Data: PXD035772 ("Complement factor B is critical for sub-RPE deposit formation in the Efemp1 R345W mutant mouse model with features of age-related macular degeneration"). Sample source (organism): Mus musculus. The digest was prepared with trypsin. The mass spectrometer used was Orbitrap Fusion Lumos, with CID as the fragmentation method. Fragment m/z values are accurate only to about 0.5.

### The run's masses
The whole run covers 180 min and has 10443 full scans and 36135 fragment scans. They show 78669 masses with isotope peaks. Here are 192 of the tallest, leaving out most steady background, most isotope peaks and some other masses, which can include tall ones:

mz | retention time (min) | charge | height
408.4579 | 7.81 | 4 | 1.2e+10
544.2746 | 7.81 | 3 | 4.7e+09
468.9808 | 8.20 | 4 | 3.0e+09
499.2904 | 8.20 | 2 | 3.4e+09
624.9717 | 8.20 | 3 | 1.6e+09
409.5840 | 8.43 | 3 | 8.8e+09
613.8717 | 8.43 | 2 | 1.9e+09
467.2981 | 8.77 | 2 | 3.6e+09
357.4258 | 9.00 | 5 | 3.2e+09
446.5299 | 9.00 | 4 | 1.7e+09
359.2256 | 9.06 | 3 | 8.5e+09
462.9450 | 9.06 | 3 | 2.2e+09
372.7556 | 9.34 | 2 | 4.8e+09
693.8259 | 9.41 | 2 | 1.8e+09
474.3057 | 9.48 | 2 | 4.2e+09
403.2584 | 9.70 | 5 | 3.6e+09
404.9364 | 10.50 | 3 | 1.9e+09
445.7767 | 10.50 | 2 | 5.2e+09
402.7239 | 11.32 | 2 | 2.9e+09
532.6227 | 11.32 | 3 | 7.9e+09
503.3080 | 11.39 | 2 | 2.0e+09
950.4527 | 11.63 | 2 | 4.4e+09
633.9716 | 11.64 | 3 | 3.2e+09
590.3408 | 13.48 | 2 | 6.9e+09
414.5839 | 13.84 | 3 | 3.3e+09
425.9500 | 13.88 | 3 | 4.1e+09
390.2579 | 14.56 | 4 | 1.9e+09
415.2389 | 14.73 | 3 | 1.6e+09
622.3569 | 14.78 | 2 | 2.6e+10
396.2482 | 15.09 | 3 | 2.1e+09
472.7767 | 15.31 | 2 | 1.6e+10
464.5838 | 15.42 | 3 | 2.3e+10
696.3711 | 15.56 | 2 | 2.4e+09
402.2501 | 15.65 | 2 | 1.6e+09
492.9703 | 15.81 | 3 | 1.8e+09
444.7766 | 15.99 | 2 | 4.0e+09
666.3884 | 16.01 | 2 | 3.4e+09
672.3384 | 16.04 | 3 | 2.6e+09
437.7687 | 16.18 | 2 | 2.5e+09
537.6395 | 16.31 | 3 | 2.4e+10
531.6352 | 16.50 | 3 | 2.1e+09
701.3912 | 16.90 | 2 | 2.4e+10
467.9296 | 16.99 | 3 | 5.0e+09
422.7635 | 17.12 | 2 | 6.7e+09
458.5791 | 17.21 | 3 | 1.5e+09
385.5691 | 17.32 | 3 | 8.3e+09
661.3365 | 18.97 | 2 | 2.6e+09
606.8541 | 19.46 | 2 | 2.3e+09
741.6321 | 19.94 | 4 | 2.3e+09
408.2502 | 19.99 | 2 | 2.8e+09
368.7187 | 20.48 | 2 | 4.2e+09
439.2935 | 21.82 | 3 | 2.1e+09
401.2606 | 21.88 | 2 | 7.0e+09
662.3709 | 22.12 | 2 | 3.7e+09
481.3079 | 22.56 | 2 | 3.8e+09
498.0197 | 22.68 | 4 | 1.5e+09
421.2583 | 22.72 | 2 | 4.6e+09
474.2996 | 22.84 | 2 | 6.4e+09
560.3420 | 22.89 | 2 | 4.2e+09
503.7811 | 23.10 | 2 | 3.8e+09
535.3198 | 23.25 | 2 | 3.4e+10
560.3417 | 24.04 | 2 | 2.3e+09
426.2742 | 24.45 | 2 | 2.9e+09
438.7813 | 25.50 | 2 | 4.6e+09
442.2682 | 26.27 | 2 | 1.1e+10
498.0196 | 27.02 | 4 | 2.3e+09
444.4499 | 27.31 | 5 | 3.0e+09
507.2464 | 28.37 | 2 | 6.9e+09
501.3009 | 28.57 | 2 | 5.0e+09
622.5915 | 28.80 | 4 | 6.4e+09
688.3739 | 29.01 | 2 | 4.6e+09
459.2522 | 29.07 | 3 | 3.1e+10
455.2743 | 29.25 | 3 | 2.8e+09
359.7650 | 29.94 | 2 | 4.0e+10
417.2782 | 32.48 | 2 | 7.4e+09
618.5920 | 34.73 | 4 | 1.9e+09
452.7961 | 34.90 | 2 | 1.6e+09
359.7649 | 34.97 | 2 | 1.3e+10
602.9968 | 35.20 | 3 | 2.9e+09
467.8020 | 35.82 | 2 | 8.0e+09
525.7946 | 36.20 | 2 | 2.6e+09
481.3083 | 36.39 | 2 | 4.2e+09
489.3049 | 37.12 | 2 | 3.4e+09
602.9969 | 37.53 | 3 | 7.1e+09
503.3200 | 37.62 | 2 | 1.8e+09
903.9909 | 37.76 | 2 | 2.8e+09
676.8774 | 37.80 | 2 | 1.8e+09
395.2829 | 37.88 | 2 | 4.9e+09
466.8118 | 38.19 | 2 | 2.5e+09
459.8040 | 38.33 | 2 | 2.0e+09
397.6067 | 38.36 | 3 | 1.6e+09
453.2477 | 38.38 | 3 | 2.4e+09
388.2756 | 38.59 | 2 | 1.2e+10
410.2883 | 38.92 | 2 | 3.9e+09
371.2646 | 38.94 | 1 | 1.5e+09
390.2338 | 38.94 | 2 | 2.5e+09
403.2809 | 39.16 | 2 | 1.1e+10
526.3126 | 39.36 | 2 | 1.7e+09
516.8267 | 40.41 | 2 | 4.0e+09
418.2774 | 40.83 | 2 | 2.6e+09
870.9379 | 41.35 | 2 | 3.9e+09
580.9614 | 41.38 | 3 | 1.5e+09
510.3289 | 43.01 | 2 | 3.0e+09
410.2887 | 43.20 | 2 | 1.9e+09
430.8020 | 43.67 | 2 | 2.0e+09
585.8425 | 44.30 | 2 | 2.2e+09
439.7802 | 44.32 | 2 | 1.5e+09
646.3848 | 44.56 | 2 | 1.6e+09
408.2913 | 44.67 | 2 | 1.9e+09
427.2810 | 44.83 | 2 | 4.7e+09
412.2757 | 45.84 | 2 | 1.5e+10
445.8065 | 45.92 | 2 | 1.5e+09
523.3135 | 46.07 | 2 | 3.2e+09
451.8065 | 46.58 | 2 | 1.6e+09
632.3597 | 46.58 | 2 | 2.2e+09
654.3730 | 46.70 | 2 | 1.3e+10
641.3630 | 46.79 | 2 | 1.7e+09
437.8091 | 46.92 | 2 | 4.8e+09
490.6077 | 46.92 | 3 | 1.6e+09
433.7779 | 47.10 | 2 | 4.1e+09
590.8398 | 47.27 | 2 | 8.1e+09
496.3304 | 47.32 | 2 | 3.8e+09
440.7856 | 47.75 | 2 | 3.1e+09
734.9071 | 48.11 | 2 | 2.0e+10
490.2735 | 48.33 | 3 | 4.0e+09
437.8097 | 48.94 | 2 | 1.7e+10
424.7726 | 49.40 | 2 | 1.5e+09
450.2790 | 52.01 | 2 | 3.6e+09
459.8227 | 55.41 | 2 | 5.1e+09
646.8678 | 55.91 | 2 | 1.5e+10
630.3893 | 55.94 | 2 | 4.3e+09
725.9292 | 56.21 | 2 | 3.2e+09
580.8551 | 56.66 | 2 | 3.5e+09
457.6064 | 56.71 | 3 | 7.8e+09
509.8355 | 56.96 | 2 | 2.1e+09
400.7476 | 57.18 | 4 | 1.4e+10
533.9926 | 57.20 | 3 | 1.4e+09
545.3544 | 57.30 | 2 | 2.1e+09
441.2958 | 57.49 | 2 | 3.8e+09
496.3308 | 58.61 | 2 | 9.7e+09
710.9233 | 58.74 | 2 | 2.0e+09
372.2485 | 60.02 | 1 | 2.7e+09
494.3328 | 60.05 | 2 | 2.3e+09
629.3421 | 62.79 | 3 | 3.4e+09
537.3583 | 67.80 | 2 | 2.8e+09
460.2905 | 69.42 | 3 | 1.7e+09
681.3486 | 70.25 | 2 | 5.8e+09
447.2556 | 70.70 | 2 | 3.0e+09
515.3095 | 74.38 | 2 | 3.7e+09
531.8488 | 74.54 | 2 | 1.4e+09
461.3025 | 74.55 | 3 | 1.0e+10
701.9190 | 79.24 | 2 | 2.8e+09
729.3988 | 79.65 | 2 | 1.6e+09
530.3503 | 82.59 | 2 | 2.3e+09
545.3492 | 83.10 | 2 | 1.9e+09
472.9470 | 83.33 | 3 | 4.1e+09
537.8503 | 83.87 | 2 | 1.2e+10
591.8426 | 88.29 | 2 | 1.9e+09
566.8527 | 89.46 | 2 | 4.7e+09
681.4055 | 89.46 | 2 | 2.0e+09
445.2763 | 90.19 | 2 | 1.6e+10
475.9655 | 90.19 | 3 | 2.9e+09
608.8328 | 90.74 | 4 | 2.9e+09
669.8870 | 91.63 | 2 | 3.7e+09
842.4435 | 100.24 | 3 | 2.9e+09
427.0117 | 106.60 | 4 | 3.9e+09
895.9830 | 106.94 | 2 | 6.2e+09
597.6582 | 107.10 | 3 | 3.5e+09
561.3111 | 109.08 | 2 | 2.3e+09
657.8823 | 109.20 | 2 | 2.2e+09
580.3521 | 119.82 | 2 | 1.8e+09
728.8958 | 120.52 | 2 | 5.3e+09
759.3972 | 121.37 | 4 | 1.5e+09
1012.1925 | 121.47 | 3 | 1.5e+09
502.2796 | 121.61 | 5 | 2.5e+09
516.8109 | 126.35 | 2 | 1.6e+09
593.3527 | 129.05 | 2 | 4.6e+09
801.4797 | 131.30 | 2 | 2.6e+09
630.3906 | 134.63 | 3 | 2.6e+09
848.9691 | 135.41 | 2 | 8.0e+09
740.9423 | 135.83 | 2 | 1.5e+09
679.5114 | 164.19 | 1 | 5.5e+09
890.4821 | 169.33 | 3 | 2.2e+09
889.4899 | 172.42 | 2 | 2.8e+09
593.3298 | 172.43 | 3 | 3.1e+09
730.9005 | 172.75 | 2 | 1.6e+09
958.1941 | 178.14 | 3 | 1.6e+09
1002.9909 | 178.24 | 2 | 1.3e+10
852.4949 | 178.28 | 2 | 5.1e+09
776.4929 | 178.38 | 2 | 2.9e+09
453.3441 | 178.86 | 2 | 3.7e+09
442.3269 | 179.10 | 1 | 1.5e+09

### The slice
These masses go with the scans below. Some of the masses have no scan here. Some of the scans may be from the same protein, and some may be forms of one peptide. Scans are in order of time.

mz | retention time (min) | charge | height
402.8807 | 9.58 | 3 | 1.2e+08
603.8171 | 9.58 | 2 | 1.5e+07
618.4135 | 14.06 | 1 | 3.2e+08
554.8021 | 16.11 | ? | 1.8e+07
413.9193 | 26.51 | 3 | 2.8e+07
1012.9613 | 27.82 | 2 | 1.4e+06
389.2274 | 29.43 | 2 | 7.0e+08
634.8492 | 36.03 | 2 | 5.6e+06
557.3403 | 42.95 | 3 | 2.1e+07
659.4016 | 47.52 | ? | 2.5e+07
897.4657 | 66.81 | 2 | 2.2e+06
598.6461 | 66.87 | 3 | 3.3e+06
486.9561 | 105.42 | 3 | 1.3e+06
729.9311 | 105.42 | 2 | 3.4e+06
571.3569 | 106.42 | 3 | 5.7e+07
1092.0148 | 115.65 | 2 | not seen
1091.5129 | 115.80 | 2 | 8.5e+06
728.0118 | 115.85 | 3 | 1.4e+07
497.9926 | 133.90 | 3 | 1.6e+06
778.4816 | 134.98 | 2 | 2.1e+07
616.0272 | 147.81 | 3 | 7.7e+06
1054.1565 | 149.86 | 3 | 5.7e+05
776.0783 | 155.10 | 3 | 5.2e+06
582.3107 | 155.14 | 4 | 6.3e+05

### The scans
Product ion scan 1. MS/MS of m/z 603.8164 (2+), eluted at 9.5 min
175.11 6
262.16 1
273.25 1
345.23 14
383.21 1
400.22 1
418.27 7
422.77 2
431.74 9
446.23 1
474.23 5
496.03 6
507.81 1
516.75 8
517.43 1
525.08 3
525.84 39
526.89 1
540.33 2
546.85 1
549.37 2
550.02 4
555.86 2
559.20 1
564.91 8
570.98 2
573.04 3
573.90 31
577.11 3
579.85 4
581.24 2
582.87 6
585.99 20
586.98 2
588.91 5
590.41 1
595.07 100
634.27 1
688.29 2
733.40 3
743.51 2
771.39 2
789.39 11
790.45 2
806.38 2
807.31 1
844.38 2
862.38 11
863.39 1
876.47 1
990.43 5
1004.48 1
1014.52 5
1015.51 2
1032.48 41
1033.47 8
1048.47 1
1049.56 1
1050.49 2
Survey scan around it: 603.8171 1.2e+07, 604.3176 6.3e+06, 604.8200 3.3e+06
Best match: [TMT6plex]-DEVSESRR
Posterior probability: 0.99
Next best: none in contention
Source protein: Neurofilament light polypeptide (Nefl, P08551)
Peak annotations: 175.11 y(1), 345.23 b(1), 418.27 y(3), 431.74 y(7)(2+), 474.23 b(2), 516.75 b(7)(2+), 595.07 precursor-H2O(2+), 733.40 y(6), 789.39 b(5), 790.45 b(5) isotope, 844.38 y(7)-H2O, 862.38 y(7), 863.39 y(7) isotope, 1014.52 b(7)-H2O, 1032.48 b(7), 1033.47 b(7) isotope

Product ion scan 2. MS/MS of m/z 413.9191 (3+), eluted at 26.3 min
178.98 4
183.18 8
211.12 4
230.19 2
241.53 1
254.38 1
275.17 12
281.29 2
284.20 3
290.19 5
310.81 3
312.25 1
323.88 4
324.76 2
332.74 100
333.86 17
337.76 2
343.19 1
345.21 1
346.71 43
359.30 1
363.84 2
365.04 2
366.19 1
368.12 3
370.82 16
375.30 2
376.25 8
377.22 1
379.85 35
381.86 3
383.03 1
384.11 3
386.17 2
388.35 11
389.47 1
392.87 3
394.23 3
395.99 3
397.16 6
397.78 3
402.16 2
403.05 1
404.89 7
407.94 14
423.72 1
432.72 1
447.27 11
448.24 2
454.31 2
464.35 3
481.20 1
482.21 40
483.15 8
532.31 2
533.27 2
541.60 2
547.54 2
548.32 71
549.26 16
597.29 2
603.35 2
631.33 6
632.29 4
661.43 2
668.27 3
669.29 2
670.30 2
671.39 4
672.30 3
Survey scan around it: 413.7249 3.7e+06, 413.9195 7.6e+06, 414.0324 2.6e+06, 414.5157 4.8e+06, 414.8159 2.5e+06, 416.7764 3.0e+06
Best match: [TMT6plex]-DHPITAK[TMT6plex]
Posterior probability: 0.99
Next best: none in contention
Source protein: Sodium/potassium-transporting ATPase subunit alpha-2 (Atp1a2, Q6PIE5) (or a close relative)
Peak annotations: 275.17 y(3)(2+), 346.71 b(4)(2+), 370.82 y(5)-H2O(2+), 376.25 y(1), 377.22 y(1) isotope, 379.85 y(5)(2+), 388.35 b(5)-H2O(2+), 397.16 b(5)(2+), 407.94 precursor-H2O(3+), 447.27 y(2), 448.24 y(2) isotope, 482.21 b(2), 483.15 b(2) isotope, 548.32 y(3), 549.26 y(3) isotope, 661.43 y(4)

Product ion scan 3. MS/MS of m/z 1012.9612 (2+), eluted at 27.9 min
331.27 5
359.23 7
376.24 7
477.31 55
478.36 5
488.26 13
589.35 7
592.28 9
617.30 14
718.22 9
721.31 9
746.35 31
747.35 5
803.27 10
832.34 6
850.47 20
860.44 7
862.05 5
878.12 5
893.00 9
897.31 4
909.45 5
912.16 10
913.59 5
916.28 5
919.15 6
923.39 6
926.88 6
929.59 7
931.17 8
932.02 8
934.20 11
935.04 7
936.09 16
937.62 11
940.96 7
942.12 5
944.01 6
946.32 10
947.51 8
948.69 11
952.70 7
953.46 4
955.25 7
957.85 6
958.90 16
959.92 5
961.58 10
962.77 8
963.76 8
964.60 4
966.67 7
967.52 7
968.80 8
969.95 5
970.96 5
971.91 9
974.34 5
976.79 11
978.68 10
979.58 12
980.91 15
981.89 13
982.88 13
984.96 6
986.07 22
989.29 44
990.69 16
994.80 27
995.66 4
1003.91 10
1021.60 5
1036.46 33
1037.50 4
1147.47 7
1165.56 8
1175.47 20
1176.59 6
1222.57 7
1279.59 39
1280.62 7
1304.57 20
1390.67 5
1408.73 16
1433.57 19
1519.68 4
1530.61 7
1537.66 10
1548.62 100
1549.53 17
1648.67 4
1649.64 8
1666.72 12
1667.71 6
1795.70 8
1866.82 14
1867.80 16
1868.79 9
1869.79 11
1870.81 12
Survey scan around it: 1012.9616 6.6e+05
Best match: [TMT6plex]-EEEEGGEGEEEDTK[TMT6plex]
Posterior probability: 0.99
Next best: none in contention
Source protein: Neurofilament light polypeptide (Nefl, P08551)
Peak annotations: 331.27 a(1), 376.24 y(1), 477.31 y(2), 478.36 y(2) isotope, 488.26 b(2), 589.35 a(3), 592.28 y(3), 617.30 b(3), 721.31 y(4), 746.35 b(4), 747.35 b(4) isotope, 803.27 b(5), 850.47 y(5), 860.44 b(6), 979.58 y(6), 989.29 b(7), 1003.91 precursor-H2O(2+), 1036.46 y(7), 1037.50 y(7) isotope, 1165.56 y(8), 1175.47 b(9), 1176.59 b(9) isotope, 1222.57 y(9), 1279.59 y(10), 1280.62 y(10) isotope, 1304.57 b(10), 1390.67 y(11)-H2O, 1408.73 y(11), 1433.57 b(11), 1519.68 y(12)-H2O, 1530.61 b(12)-H2O, 1537.66 y(12), 1548.62 b(12), 1549.53 b(12) isotope, 1648.67 y(13)-H2O, 1649.64 b(13), 1666.72 y(13), 1667.71 y(13) isotope

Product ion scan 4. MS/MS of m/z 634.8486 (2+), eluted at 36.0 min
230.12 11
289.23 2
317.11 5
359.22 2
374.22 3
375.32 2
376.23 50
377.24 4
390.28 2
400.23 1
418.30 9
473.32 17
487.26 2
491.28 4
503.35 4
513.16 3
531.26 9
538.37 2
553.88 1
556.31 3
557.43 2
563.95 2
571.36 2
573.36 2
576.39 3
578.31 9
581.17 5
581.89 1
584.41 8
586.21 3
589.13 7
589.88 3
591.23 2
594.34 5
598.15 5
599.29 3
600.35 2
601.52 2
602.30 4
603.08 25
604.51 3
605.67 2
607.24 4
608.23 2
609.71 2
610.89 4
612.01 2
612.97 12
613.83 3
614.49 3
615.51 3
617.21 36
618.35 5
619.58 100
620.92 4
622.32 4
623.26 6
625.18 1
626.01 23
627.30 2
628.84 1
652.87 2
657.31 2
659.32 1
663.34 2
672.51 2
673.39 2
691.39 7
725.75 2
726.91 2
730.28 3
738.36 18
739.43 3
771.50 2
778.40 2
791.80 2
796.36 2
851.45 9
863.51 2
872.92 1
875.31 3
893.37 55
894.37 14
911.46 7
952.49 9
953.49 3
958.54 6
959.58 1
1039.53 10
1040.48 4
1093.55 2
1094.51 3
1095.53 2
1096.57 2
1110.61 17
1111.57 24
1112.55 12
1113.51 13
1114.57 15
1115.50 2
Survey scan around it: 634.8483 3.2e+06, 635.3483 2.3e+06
Best match: [TMT6plex]-STIC[Carbamidomethyl]SDK[TMT6plex]
Posterior probability: 0.99
Next best: none in contention
Source protein: Sodium/potassium-transporting ATPase subunit alpha-2 (Atp1a2, Q6PIE5) (or a close relative)
Peak annotations: 317.11 b(1), 359.22 y(1)-NH3, 376.23 y(1), 377.24 y(1) isotope, 418.30 b(2), 473.32 y(2)-H2O, 491.28 y(2), 503.35 a(3), 531.26 b(3), 578.31 y(3), 626.01 precursor-H2O(2+), 691.39 b(4), 738.36 y(4), 739.43 y(4) isotope, 778.40 b(5), 851.45 y(5), 875.31 b(6)-H2O, 893.37 b(6), 894.37 b(6) isotope, 952.49 y(6), 953.49 y(6) isotope

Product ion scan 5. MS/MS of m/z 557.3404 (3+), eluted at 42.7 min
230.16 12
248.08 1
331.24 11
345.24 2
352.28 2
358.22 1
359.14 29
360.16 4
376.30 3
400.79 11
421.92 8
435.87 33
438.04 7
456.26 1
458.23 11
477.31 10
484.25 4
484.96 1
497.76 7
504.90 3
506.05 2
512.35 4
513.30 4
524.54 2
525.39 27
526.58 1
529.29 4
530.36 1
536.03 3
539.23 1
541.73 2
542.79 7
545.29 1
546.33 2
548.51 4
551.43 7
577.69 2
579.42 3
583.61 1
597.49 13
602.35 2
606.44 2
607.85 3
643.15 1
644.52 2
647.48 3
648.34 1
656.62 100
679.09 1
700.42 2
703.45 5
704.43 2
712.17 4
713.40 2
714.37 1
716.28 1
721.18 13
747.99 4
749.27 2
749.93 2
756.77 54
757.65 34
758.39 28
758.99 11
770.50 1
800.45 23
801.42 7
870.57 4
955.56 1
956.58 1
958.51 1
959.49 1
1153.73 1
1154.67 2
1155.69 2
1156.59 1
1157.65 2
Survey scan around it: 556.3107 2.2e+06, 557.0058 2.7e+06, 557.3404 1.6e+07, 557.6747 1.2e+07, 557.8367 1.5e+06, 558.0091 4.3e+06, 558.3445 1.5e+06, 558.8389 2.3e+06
Best match: [TMT6plex]-EPGK[TMT6plex]PPETK[TMT6plex]
Posterior probability: 0.99
Next best: none in contention
Source protein: Triadin (Trdn, E9Q9K5)
Peak annotations: 331.24 a(1), 359.14 b(1), 360.16 b(1) isotope, 376.30 y(1), 400.79 y(5)(2+), 435.87 b(4)(2+), 477.31 y(2), 484.25 b(5)(2+), 551.43 precursor-H2O(3+), 579.42 y(6)(2+), 597.49 b(7)(2+), 607.85 y(7)(2+), 647.48 y(8)-H2O(2+), 656.62 y(8)(2+), 703.45 y(4), 704.43 y(4) isotope, 800.45 y(5), 801.42 y(5) isotope, 870.57 b(4)

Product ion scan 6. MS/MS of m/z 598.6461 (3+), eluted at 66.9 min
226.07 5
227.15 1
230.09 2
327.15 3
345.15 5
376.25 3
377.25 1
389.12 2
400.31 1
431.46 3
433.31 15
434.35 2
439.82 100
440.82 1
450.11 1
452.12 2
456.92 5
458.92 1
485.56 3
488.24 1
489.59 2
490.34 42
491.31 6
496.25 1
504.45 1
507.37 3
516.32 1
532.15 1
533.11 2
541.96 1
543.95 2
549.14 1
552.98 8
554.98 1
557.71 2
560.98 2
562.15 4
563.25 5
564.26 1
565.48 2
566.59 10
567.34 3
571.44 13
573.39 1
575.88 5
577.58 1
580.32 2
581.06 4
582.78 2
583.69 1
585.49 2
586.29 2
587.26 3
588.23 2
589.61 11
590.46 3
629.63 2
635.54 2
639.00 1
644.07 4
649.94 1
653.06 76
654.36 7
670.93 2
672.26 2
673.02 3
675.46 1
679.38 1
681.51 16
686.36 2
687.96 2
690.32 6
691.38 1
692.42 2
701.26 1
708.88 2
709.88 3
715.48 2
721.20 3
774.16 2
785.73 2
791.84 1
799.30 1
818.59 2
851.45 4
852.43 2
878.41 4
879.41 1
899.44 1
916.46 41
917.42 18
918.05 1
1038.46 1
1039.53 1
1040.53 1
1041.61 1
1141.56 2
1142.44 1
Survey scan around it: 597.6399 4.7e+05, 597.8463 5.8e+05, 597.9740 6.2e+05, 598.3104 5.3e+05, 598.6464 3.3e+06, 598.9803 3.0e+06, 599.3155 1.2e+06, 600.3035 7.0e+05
Best match: [TMT6plex]-VC[Carbamidomethyl]NSPEPQYGGK[TMT6plex]
Posterior probability: 0.99
Next best: none in contention
Source protein: Thrombospondin-2 (Thbs2, Q03350)
Peak annotations: 327.15 y(4)(2+), 376.25 y(1), 433.31 y(2), 434.35 y(2) isotope, 439.82 y(6)(2+), 490.34 y(3), 491.31 y(3) isotope, 507.37 b(7)(2+), 552.98 y(8)(2+), 571.44 b(8)(2+), 586.29 b(3)-NH3, 653.06 b(9)(2+), 681.51 b(10)(2+), 690.32 b(4), 691.38 b(4) isotope, 709.88 b(11)(2+), 878.41 y(6), 879.41 y(6) isotope, 916.46 b(6), 917.42 b(6) isotope, 1141.56 b(8), 1142.44 b(8) isotope

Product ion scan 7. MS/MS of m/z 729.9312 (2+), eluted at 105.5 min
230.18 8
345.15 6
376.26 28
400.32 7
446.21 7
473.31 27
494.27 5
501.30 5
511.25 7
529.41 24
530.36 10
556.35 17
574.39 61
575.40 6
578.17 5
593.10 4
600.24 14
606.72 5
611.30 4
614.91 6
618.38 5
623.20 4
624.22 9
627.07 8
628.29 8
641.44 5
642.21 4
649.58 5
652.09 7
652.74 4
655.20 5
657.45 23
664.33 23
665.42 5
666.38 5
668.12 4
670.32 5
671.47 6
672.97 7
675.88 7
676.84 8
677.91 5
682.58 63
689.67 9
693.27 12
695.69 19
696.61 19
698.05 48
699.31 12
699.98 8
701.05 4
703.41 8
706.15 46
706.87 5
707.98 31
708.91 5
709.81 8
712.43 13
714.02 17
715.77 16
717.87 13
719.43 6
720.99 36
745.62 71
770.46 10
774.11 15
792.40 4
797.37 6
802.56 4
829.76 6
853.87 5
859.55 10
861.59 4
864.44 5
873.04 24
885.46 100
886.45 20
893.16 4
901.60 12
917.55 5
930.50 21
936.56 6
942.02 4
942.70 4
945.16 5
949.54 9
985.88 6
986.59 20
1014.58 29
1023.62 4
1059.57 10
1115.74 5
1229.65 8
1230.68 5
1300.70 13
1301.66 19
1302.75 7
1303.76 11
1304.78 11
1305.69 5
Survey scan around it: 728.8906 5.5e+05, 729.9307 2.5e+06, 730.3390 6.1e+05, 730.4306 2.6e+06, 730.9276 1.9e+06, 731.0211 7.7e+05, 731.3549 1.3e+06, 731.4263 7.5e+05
Best match: [TMT6plex]-GLEAGLDTPK[TMT6plex]
Posterior probability: 0.99
Next best: none in contention
Source protein: Protein phosphatase 1 regulatory subunit 29 (Elfn2, Q68FM6)
Peak annotations: 376.26 y(1), 400.32 b(2), 473.31 y(2), 501.30 a(3), 511.25 b(3)-H2O, 529.41 b(3), 530.36 b(3) isotope, 556.35 y(3)-H2O, 574.39 y(3), 575.40 y(3) isotope, 600.24 b(4), 657.45 b(5), 671.47 y(4)-H2O, 720.99 precursor-H2O(2+), 770.46 b(6), 802.56 y(5), 859.55 y(6), 885.46 b(7), 886.45 b(7) isotope, 930.50 y(7), 986.59 b(8), 1059.57 y(8)

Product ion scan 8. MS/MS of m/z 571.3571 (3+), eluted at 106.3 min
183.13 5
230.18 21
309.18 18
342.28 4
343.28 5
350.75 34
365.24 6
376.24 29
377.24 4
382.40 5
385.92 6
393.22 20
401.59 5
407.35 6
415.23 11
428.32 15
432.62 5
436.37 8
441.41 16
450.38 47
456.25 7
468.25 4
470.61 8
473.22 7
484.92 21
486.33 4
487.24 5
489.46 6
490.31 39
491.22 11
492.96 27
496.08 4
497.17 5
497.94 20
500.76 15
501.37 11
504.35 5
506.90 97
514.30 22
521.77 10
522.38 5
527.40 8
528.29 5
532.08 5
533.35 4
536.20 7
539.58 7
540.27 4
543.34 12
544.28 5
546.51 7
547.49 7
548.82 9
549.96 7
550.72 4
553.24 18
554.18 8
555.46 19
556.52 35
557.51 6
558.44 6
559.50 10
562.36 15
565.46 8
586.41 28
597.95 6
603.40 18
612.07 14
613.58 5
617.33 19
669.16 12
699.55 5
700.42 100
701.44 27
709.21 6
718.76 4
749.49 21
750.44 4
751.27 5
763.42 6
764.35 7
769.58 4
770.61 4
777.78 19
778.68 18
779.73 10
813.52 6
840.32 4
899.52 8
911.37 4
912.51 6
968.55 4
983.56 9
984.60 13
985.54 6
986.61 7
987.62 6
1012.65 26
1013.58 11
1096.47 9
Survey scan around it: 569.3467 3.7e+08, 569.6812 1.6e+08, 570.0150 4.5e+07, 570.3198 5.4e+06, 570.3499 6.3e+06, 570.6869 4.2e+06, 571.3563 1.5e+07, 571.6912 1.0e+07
Best match: [TMT6plex]-RQGNLTLPLNK[TMT6plex]
Posterior probability: 0.99
Next best: none in contention
Source protein: NAD kinase 2, mitochondrial (Nadk2, Q8C5H8)
Peak annotations: 350.75 y(4)(2+), 376.24 y(1), 377.24 y(1) isotope, 407.35 y(5)(2+), 441.41 b(6)-H2O(2+), 450.38 b(6)(2+), 486.33 a(2), 490.31 y(2), 491.22 y(2) isotope, 497.94 b(7)-H2O(2+), 506.90 b(7)(2+), 514.30 b(2) or y(7)(2+), 543.34 a(3), 553.24 b(3)-H2O, 554.18 b(3)-H2O isotope, 555.46 b(8)(2+), 562.36 y(8)-H2O(2+), 565.46 precursor-H2O(3+), 586.41 y(3)-NH3, 603.40 y(3), 612.07 b(9)(2+), 669.16 b(10)(2+), 700.42 y(4), 701.44 y(4) isotope, 813.52 y(5), 899.52 b(6), 1012.65 b(7), 1013.58 b(7) isotope

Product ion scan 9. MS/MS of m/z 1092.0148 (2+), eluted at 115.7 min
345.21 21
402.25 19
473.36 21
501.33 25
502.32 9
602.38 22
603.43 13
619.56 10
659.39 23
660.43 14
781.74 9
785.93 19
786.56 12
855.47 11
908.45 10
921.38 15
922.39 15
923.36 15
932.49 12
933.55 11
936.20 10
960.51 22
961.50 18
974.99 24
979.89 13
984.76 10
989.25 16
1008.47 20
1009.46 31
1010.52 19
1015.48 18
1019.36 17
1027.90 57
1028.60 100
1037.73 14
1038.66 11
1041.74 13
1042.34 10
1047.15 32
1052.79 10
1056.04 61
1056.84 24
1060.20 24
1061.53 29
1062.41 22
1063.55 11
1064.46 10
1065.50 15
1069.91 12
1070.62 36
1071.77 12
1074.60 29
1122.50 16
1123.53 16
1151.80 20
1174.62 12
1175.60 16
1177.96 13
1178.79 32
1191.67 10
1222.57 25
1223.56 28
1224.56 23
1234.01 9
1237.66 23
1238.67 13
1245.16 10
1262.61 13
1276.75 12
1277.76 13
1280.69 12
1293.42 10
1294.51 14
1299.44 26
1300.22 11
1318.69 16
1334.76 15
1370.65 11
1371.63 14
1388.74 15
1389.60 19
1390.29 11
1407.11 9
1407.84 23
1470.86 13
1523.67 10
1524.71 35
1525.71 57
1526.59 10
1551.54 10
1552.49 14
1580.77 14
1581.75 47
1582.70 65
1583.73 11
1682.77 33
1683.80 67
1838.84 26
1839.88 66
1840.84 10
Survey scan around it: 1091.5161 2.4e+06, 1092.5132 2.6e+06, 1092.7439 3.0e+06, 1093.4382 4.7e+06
Best match: [TMT6plex]-DGVTGPGFTLSGSC[Carbamidomethyl]C[Carbamidomethyl]QGPR as its M+1 isotope
Posterior probability: 0.60
Next best: [TMT6plex]-DGVTGPGFTLSGSC[Carbamidomethyl]C[Carbamidomethyl]Q[Deamidated]GPR [0.30]
Source protein: Ly6/PLAUR domain-containing protein 3 (Lypd3, Q91YK8)
Peak annotations, taking the likeliest candidate: 345.21 b(1), 402.25 b(2), 473.36 a(3), 501.33 b(3), 502.32 b(3) isotope, 602.38 b(4), 659.39 b(5), 921.38 y(8), 932.49 a(8), 960.51 b(8), 1008.47 y(9), 1061.53 b(9), 1062.41 b(9) isotope, 1174.62 b(10), 1222.57 y(11), 1318.69 b(12), 1523.67 y(14), 1580.77 y(15)

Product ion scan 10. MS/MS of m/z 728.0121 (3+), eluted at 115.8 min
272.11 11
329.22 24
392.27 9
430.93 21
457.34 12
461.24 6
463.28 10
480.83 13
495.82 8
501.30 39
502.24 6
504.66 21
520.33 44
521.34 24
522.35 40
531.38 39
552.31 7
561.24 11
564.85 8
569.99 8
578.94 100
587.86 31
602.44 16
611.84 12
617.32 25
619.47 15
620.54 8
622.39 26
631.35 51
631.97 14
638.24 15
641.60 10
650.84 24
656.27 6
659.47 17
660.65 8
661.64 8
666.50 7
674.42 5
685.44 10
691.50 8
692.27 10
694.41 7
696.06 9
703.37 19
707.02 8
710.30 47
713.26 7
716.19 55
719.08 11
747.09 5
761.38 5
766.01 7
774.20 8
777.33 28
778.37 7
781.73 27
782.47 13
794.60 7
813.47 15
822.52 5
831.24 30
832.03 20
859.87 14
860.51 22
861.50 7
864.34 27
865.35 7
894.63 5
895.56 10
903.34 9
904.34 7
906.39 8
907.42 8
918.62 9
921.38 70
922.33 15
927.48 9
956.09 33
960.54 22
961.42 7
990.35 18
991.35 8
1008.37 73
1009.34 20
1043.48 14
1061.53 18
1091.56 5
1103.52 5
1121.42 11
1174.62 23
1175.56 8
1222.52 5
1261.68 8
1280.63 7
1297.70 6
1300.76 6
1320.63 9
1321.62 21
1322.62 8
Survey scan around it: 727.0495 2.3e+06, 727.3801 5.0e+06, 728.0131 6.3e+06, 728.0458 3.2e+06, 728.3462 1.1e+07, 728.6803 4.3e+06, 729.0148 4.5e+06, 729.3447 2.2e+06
Best match: [TMT6plex]-DGVTGPGFTLSGSC[Carbamidomethyl]C[Carbamidomethyl]QGPR
Posterior probability: 0.99
Next best: none in contention
Source protein: Ly6/PLAUR domain-containing protein 3 (Lypd3, Q91YK8)
Peak annotations: 272.11 y(2), 329.22 y(3), 457.34 y(4), 461.24 y(8)(2+), 501.30 b(3), 502.24 b(3) isotope, 504.66 y(9)(2+), 522.35 b(9)-H2O(2+), 531.38 b(9)(2+), 552.31 y(10)-H2O(2+), 561.24 y(10)(2+), 578.94 b(10)-H2O(2+), 587.86 b(10)(2+), 602.44 b(4), 611.84 y(11)(2+), 617.32 y(5), 622.39 b(11)-H2O(2+), 631.35 b(11)(2+), 650.84 b(12)-H2O(2+), 659.47 b(5), 660.65 b(5) isotope, 685.44 y(12)(2+), 694.41 b(13)-H2O(2+), 703.37 b(13)(2+), 777.33 y(6), 778.37 y(6) isotope, 813.47 b(7), 864.34 y(7), 865.35 y(7) isotope, 903.34 y(8)-H2O, 918.62 b(16)-H2O(2+), 921.38 y(8), 922.33 y(8) isotope, 927.48 b(16)(2+), 956.09 b(17)(2+), 960.54 b(8), 961.42 b(8) isotope, 1008.37 y(9), 1009.34 y(9) isotope, 1061.53 b(9), 1103.52 y(10)-H2O, 1121.42 y(10), 1174.62 b(10), 1175.56 b(10) isotope, 1222.52 y(11), 1261.68 b(11), 1300.76 b(12)-H2O

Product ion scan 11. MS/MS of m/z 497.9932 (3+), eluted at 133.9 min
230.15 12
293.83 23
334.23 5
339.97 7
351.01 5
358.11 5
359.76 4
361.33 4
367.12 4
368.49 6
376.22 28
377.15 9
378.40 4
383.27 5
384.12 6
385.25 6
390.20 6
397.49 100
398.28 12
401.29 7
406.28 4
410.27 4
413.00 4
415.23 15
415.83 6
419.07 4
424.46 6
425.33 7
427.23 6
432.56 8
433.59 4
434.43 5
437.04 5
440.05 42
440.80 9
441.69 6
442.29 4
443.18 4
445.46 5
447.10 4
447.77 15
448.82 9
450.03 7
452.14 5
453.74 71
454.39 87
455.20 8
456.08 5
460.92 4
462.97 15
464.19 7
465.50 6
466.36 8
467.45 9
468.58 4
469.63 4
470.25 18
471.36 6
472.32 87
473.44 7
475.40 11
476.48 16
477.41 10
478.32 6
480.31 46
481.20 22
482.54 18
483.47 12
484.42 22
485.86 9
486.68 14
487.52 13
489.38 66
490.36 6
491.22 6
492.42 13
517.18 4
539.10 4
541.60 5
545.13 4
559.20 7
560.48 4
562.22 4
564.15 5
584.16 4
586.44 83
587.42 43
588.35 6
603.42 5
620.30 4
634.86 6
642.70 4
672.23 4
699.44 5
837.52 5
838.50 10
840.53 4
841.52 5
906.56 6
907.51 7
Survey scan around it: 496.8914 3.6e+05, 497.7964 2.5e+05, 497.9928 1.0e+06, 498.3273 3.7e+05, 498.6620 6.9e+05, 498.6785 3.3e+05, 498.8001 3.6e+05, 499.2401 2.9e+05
Best match: [TMT6plex]-IVVHDIPIK[TMT6plex]
Posterior probability: 0.98
Next best: none in contention
Source protein: Checkpoint protein HUS1 (Hus1, Q8BQY8)
Peak annotations: 293.83 y(3)(2+), 376.22 y(1), 377.15 y(1) isotope, 397.49 b(5)(2+), 442.29 b(2), 453.74 b(6)(2+), 467.45 y(6)-H2O(2+), 476.48 y(6)(2+), 489.38 y(2), 490.36 y(2) isotope, 586.44 y(3), 587.42 y(3) isotope, 699.44 y(4), 906.56 b(6)

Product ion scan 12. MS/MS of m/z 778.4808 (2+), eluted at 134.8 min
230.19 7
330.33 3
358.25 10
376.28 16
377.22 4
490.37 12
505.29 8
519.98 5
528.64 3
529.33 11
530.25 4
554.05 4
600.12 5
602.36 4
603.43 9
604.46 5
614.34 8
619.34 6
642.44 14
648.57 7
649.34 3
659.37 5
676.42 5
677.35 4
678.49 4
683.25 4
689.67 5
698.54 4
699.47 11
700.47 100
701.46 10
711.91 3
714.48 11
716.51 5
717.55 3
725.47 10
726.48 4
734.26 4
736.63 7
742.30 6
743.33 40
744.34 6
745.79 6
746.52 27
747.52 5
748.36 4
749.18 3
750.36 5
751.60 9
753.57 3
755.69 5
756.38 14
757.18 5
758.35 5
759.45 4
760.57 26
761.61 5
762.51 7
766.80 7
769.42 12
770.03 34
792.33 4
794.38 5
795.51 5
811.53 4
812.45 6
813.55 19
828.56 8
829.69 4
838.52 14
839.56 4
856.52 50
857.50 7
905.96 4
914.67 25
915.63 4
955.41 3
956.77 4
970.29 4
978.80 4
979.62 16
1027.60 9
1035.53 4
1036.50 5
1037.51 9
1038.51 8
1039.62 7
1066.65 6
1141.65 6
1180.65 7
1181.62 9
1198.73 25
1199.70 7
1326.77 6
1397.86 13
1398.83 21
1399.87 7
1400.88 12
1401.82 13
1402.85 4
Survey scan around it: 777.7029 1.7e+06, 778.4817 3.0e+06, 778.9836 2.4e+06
Compared with scan 8, this peptide measures about 156.10 Da lighter. Shared peaks include scan 8's y(1), y(2), y(3), y(4) and y(5). Shifted by that mass: that scan's b(6) to 743.33 (b(5) here), b(7) to 856.52 (b(6) here).
Best match: [TMT6plex]-QGNLTLPLNK[TMT6plex]
Posterior probability: 0.99
Next best: none in contention
Source protein: NAD kinase 2, mitochondrial (Nadk2, Q8C5H8)
Peak annotations: 330.33 a(1), 358.25 b(1), 376.28 y(1), 377.22 y(1) isotope, 490.37 y(2), 529.33 b(3), 530.25 b(3) isotope, 603.43 y(3), 614.34 a(4), 642.44 b(4), 700.47 y(4), 701.46 y(4) isotope, 725.47 b(5)-H2O, 743.33 b(5), 744.34 b(5) isotope, 769.42 precursor-H2O(2+), 813.55 y(5), 828.56 a(6), 838.52 b(6)-H2O, 856.52 b(6), 857.50 b(6) isotope, 914.67 y(6), 915.63 y(6) isotope, 1027.60 y(7), 1066.65 b(8), 1141.65 y(8), 1198.73 y(9), 1199.70 y(9) isotope

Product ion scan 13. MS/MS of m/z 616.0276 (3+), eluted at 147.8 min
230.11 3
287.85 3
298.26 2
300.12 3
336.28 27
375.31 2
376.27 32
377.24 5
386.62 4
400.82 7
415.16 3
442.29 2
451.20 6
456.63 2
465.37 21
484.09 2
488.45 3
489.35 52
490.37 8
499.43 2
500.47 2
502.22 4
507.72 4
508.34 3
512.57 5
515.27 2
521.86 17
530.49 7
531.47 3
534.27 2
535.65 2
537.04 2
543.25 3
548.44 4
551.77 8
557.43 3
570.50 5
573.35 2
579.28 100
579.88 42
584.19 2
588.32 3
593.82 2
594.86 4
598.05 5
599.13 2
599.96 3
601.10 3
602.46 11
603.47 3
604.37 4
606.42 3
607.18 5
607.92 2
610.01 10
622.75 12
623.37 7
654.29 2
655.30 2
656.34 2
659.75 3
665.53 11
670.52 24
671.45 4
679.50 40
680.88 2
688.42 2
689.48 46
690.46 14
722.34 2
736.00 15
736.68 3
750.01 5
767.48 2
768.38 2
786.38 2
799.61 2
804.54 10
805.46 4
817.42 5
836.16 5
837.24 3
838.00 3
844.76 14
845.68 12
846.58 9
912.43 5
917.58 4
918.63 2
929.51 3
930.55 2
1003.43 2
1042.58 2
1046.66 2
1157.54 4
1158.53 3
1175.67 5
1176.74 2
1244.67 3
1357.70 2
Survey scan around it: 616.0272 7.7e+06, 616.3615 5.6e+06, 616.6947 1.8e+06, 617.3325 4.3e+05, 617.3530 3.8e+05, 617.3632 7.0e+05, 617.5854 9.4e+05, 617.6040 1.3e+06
Best match: [TMT6plex]-IRGDEELDSLIK[TMT6plex]
Posterior probability: 0.99
Next best: none in contention
Source protein: Histone H2A.Z (H2az1, P0C0S6) (or a close relative)
Peak annotations: 336.28 b(4)(2+), 376.27 y(1), 377.24 y(1) isotope, 465.37 b(6)(2+), 489.35 y(2), 490.37 y(2) isotope, 521.86 b(7)(2+), 579.28 b(8)(2+), 588.32 y(8)(2+), 602.46 y(3), 603.47 y(3) isotope, 610.01 precursor-H2O(3+), 622.75 b(9)(2+), 665.53 y(10)-H2O(2+), 670.52 b(10)-H2O(2+), 679.50 b(10)(2+), 689.48 y(4), 690.46 y(4) isotope, 736.00 b(11)(2+), 804.54 y(5), 805.46 y(5) isotope, 912.43 b(6)-NH3, 917.58 y(6), 918.63 y(6) isotope, 929.51 b(6), 930.55 b(6) isotope, 1042.58 b(7), 1046.66 y(7), 1157.54 b(8), 1175.67 y(8), 1176.74 y(8) isotope, 1244.67 b(9), 1357.70 b(10)

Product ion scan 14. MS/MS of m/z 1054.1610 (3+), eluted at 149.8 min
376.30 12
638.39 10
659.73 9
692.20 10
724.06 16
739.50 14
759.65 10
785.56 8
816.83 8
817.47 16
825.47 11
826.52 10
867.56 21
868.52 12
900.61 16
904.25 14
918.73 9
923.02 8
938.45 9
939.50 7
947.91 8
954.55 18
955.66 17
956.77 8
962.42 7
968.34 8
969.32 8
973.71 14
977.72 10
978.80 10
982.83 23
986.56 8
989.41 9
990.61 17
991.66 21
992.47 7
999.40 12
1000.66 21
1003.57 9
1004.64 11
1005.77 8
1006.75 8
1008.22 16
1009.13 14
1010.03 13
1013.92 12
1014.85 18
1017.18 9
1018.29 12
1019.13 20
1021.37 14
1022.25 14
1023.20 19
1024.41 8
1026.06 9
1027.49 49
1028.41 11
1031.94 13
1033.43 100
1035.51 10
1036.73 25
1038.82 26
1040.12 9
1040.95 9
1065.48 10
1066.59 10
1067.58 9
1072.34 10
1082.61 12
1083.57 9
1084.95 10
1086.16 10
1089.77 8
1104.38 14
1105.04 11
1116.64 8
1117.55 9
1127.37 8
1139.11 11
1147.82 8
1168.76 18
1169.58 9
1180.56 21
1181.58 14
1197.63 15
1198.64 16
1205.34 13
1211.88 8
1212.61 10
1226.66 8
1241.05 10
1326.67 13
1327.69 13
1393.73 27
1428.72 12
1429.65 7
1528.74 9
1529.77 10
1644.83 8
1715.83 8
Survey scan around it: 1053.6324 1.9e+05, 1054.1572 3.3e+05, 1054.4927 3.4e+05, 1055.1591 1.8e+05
Best match: [TMT6plex]-M[Oxidation]WFDNQIHEADTTEDQSGATFDK[TMT6plex]
Posterior probability: 0.85
Next best: [TMT6plex]-MW[Oxidation]FDNQIHEADTTEDQSGATFDK[TMT6plex] [0.10]
Source protein: Sodium/potassium-transporting ATPase subunit alpha-2 (Atp1a2, Q6PIE5)
Peak annotations, taking the likeliest candidate: 376.30 y(1), 638.39 y(3), 724.06 b(9)(2+), 739.50 y(4), 759.65 b(10)(2+), 816.83 b(11)(2+), 825.47 b(4), 867.56 y(6) or b(12)(2+), 954.55 y(7), 1040.12 b(15)(2+), 1082.61 y(8), 1083.57 y(8) isotope, 1104.38 b(16)(2+), 1147.82 b(17)(2+), 1168.76 y(19)(2+), 1180.56 b(7), 1181.58 b(7) isotope, 1197.63 y(9), 1211.88 b(19)(2+), 1326.67 y(10), 1327.69 y(10) isotope, 1428.72 b(9)-H2O, 1528.74 y(12), 1529.77 y(12) isotope

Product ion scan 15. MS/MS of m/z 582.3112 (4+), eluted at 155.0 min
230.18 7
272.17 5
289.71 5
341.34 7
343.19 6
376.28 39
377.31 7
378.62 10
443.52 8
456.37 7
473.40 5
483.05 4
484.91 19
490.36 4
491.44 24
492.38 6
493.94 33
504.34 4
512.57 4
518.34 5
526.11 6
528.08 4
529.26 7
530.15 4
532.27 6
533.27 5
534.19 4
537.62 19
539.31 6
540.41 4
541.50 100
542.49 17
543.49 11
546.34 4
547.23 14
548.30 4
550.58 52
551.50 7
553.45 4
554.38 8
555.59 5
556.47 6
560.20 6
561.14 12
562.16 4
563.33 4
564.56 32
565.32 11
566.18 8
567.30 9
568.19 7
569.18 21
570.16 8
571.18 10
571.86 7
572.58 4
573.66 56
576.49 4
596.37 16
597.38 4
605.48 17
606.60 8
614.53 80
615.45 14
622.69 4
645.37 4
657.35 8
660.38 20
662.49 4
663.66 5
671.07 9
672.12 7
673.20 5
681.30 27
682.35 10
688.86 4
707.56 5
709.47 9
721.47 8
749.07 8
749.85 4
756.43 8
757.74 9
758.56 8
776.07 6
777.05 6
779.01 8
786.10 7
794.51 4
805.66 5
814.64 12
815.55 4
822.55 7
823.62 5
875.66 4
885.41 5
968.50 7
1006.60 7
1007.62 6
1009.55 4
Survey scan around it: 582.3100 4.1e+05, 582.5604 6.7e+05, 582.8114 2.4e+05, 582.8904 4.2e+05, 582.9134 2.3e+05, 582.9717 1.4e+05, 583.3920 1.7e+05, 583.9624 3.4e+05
Best match: [TMT6plex]-NLEAVETLGSTSTICSDK[TMT6plex]
Posterior probability: 0.99
Next best: none in contention
Source protein: Sodium/potassium-transporting ATPase subunit alpha-2 (Atp1a2, Q6PIE5) (or a close relative)
Peak annotations: 376.28 y(1), 377.31 y(1) isotope, 491.44 y(2), 492.38 y(2) isotope, 493.94 b(7)(2+), 550.58 b(8)(2+), 605.48 y(10)-H2O(2+), 614.53 y(10)(2+), 657.35 b(4), 671.07 y(11)(2+), 681.30 y(4), 682.35 y(4) isotope, 721.47 y(12)(2+), 756.43 b(5), 794.51 y(5), 814.64 b(14)-H2O(2+), 885.41 b(6)

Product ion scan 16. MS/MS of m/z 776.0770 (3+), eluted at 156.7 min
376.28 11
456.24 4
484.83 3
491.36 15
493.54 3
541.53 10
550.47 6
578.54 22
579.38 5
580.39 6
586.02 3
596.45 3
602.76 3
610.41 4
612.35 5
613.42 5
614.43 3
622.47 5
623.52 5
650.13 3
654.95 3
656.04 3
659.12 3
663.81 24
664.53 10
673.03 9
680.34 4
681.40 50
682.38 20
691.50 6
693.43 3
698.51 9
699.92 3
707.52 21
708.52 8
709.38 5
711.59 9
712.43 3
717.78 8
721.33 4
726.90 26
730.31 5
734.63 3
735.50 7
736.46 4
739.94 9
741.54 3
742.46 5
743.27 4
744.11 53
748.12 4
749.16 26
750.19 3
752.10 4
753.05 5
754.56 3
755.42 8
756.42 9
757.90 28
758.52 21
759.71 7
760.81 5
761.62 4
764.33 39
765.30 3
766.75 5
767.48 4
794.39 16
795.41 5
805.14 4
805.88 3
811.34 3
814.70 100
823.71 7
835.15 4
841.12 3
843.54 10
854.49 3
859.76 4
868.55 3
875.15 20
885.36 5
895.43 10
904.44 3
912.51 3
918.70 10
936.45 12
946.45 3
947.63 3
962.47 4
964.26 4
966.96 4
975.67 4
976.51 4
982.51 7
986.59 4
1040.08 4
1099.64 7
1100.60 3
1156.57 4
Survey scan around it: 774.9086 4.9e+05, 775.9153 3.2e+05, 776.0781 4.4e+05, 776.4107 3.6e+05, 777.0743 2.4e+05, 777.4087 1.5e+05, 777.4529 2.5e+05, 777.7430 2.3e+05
The same neutral mass as scan 15, in a different charge state, but 2 min later. Recurring here: that scan's b(5), y(1), y(2), y(4) and y(5).
Best match: [TMT6plex]-NLEAVETLGSTSTICSDK[TMT6plex]
Posterior probability: 0.99
Next best: none in contention
Source protein: Sodium/potassium-transporting ATPase subunit alpha-2 (Atp1a2, Q6PIE5) (or a close relative)
Peak annotations: 376.28 y(1), 491.36 y(2), 663.81 b(11)-H2O(2+), 673.03 b(11)(2+), 681.40 y(4), 682.38 y(4) isotope, 707.52 b(12)-H2O(2+), 756.42 b(5), 757.90 b(13)-H2O(2+), 794.39 y(5), 795.41 y(5) isotope, 814.70 b(14)-H2O(2+), 875.15 b(15)(2+), 895.43 y(6), 918.70 b(16)(2+), 982.51 y(7), 986.59 b(7), 1099.64 b(8), 1100.60 b(8) isotope, 1156.57 b(9)

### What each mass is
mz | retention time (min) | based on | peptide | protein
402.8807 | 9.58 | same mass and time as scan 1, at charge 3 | [TMT6plex]-DEVSESRR | Nefl
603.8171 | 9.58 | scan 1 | [TMT6plex]-DEVSESRR | Nefl
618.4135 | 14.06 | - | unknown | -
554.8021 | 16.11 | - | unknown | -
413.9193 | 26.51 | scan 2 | [TMT6plex]-DHPITAK[TMT6plex] | Atp1a2 (or a close relative)
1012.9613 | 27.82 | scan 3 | [TMT6plex]-EEEEGGEGEEEDTK[TMT6plex] | Nefl
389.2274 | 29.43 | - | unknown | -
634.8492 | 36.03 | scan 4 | [TMT6plex]-STIC[Carbamidomethyl]SDK[TMT6plex] | Atp1a2 (or a close relative)
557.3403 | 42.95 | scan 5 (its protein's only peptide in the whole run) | [TMT6plex]-EPGK[TMT6plex]PPETK[TMT6plex] | Trdn (rests on one peptide)
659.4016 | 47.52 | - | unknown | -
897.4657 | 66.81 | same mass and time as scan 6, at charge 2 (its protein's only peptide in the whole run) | [TMT6plex]-VC[Carbamidomethyl]NSPEPQYGGK[TMT6plex] | Thbs2 (rests on one peptide)
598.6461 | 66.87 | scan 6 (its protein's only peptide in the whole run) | [TMT6plex]-VC[Carbamidomethyl]NSPEPQYGGK[TMT6plex] | Thbs2 (rests on one peptide)
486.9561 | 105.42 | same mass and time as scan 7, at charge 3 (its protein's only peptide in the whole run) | [TMT6plex]-GLEAGLDTPK[TMT6plex] | Elfn2 (rests on one peptide)
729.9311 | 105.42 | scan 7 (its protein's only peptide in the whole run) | [TMT6plex]-GLEAGLDTPK[TMT6plex] | Elfn2 (rests on one peptide)
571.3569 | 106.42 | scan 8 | [TMT6plex]-RQGNLTLPLNK[TMT6plex] | Nadk2
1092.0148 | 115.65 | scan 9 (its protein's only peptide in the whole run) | [TMT6plex]-DGVTGPGFTLSGSC[Carbamidomethyl]C[Carbamidomethyl]QGPR as its M+1 isotope (uncertain) | Lypd3 (rests on one peptide)
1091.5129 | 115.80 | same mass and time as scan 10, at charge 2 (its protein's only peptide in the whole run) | [TMT6plex]-DGVTGPGFTLSGSC[Carbamidomethyl]C[Carbamidomethyl]QGPR | Lypd3 (rests on one peptide)
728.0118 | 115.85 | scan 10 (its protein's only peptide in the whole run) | [TMT6plex]-DGVTGPGFTLSGSC[Carbamidomethyl]C[Carbamidomethyl]QGPR | Lypd3 (rests on one peptide)
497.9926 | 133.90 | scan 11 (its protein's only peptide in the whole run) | [TMT6plex]-IVVHDIPIK[TMT6plex] | Hus1 (rests on one peptide)
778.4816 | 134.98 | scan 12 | [TMT6plex]-QGNLTLPLNK[TMT6plex] | Nadk2
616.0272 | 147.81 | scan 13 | [TMT6plex]-IRGDEELDSLIK[TMT6plex] | H2az1 (or a close relative)
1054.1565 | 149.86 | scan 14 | [TMT6plex]-M[Oxidation]WFDNQIHEADTTEDQSGATFDK[TMT6plex] (site uncertain) | Atp1a2
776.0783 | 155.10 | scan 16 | [TMT6plex]-NLEAVETLGSTSTICSDK[TMT6plex] | Atp1a2 (or a close relative)
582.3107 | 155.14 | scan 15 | [TMT6plex]-NLEAVETLGSTSTICSDK[TMT6plex] | Atp1a2 (or a close relative)

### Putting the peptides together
- Scans 1 and 3: 2 peptides of Neurofilament light polypeptide (Nefl, P08551). These scans cover residues 304-311 and 508-521 of its 543 residues.
- Scans 2, 4, 14, 15 and 16: 4 peptides of Sodium/potassium-transporting ATPase subunit alpha-2 (Atp1a2, Q6PIE5). These scans cover residues 358-375, 389-411 and 616-622 of its 1020 residues. 3 of the peptides could also come from a close relative.
- Scans 8 and 12: 2 peptides of NAD kinase 2, mitochondrial (Nadk2, Q8C5H8). These scans cover residues 350-360 of its 452 residues.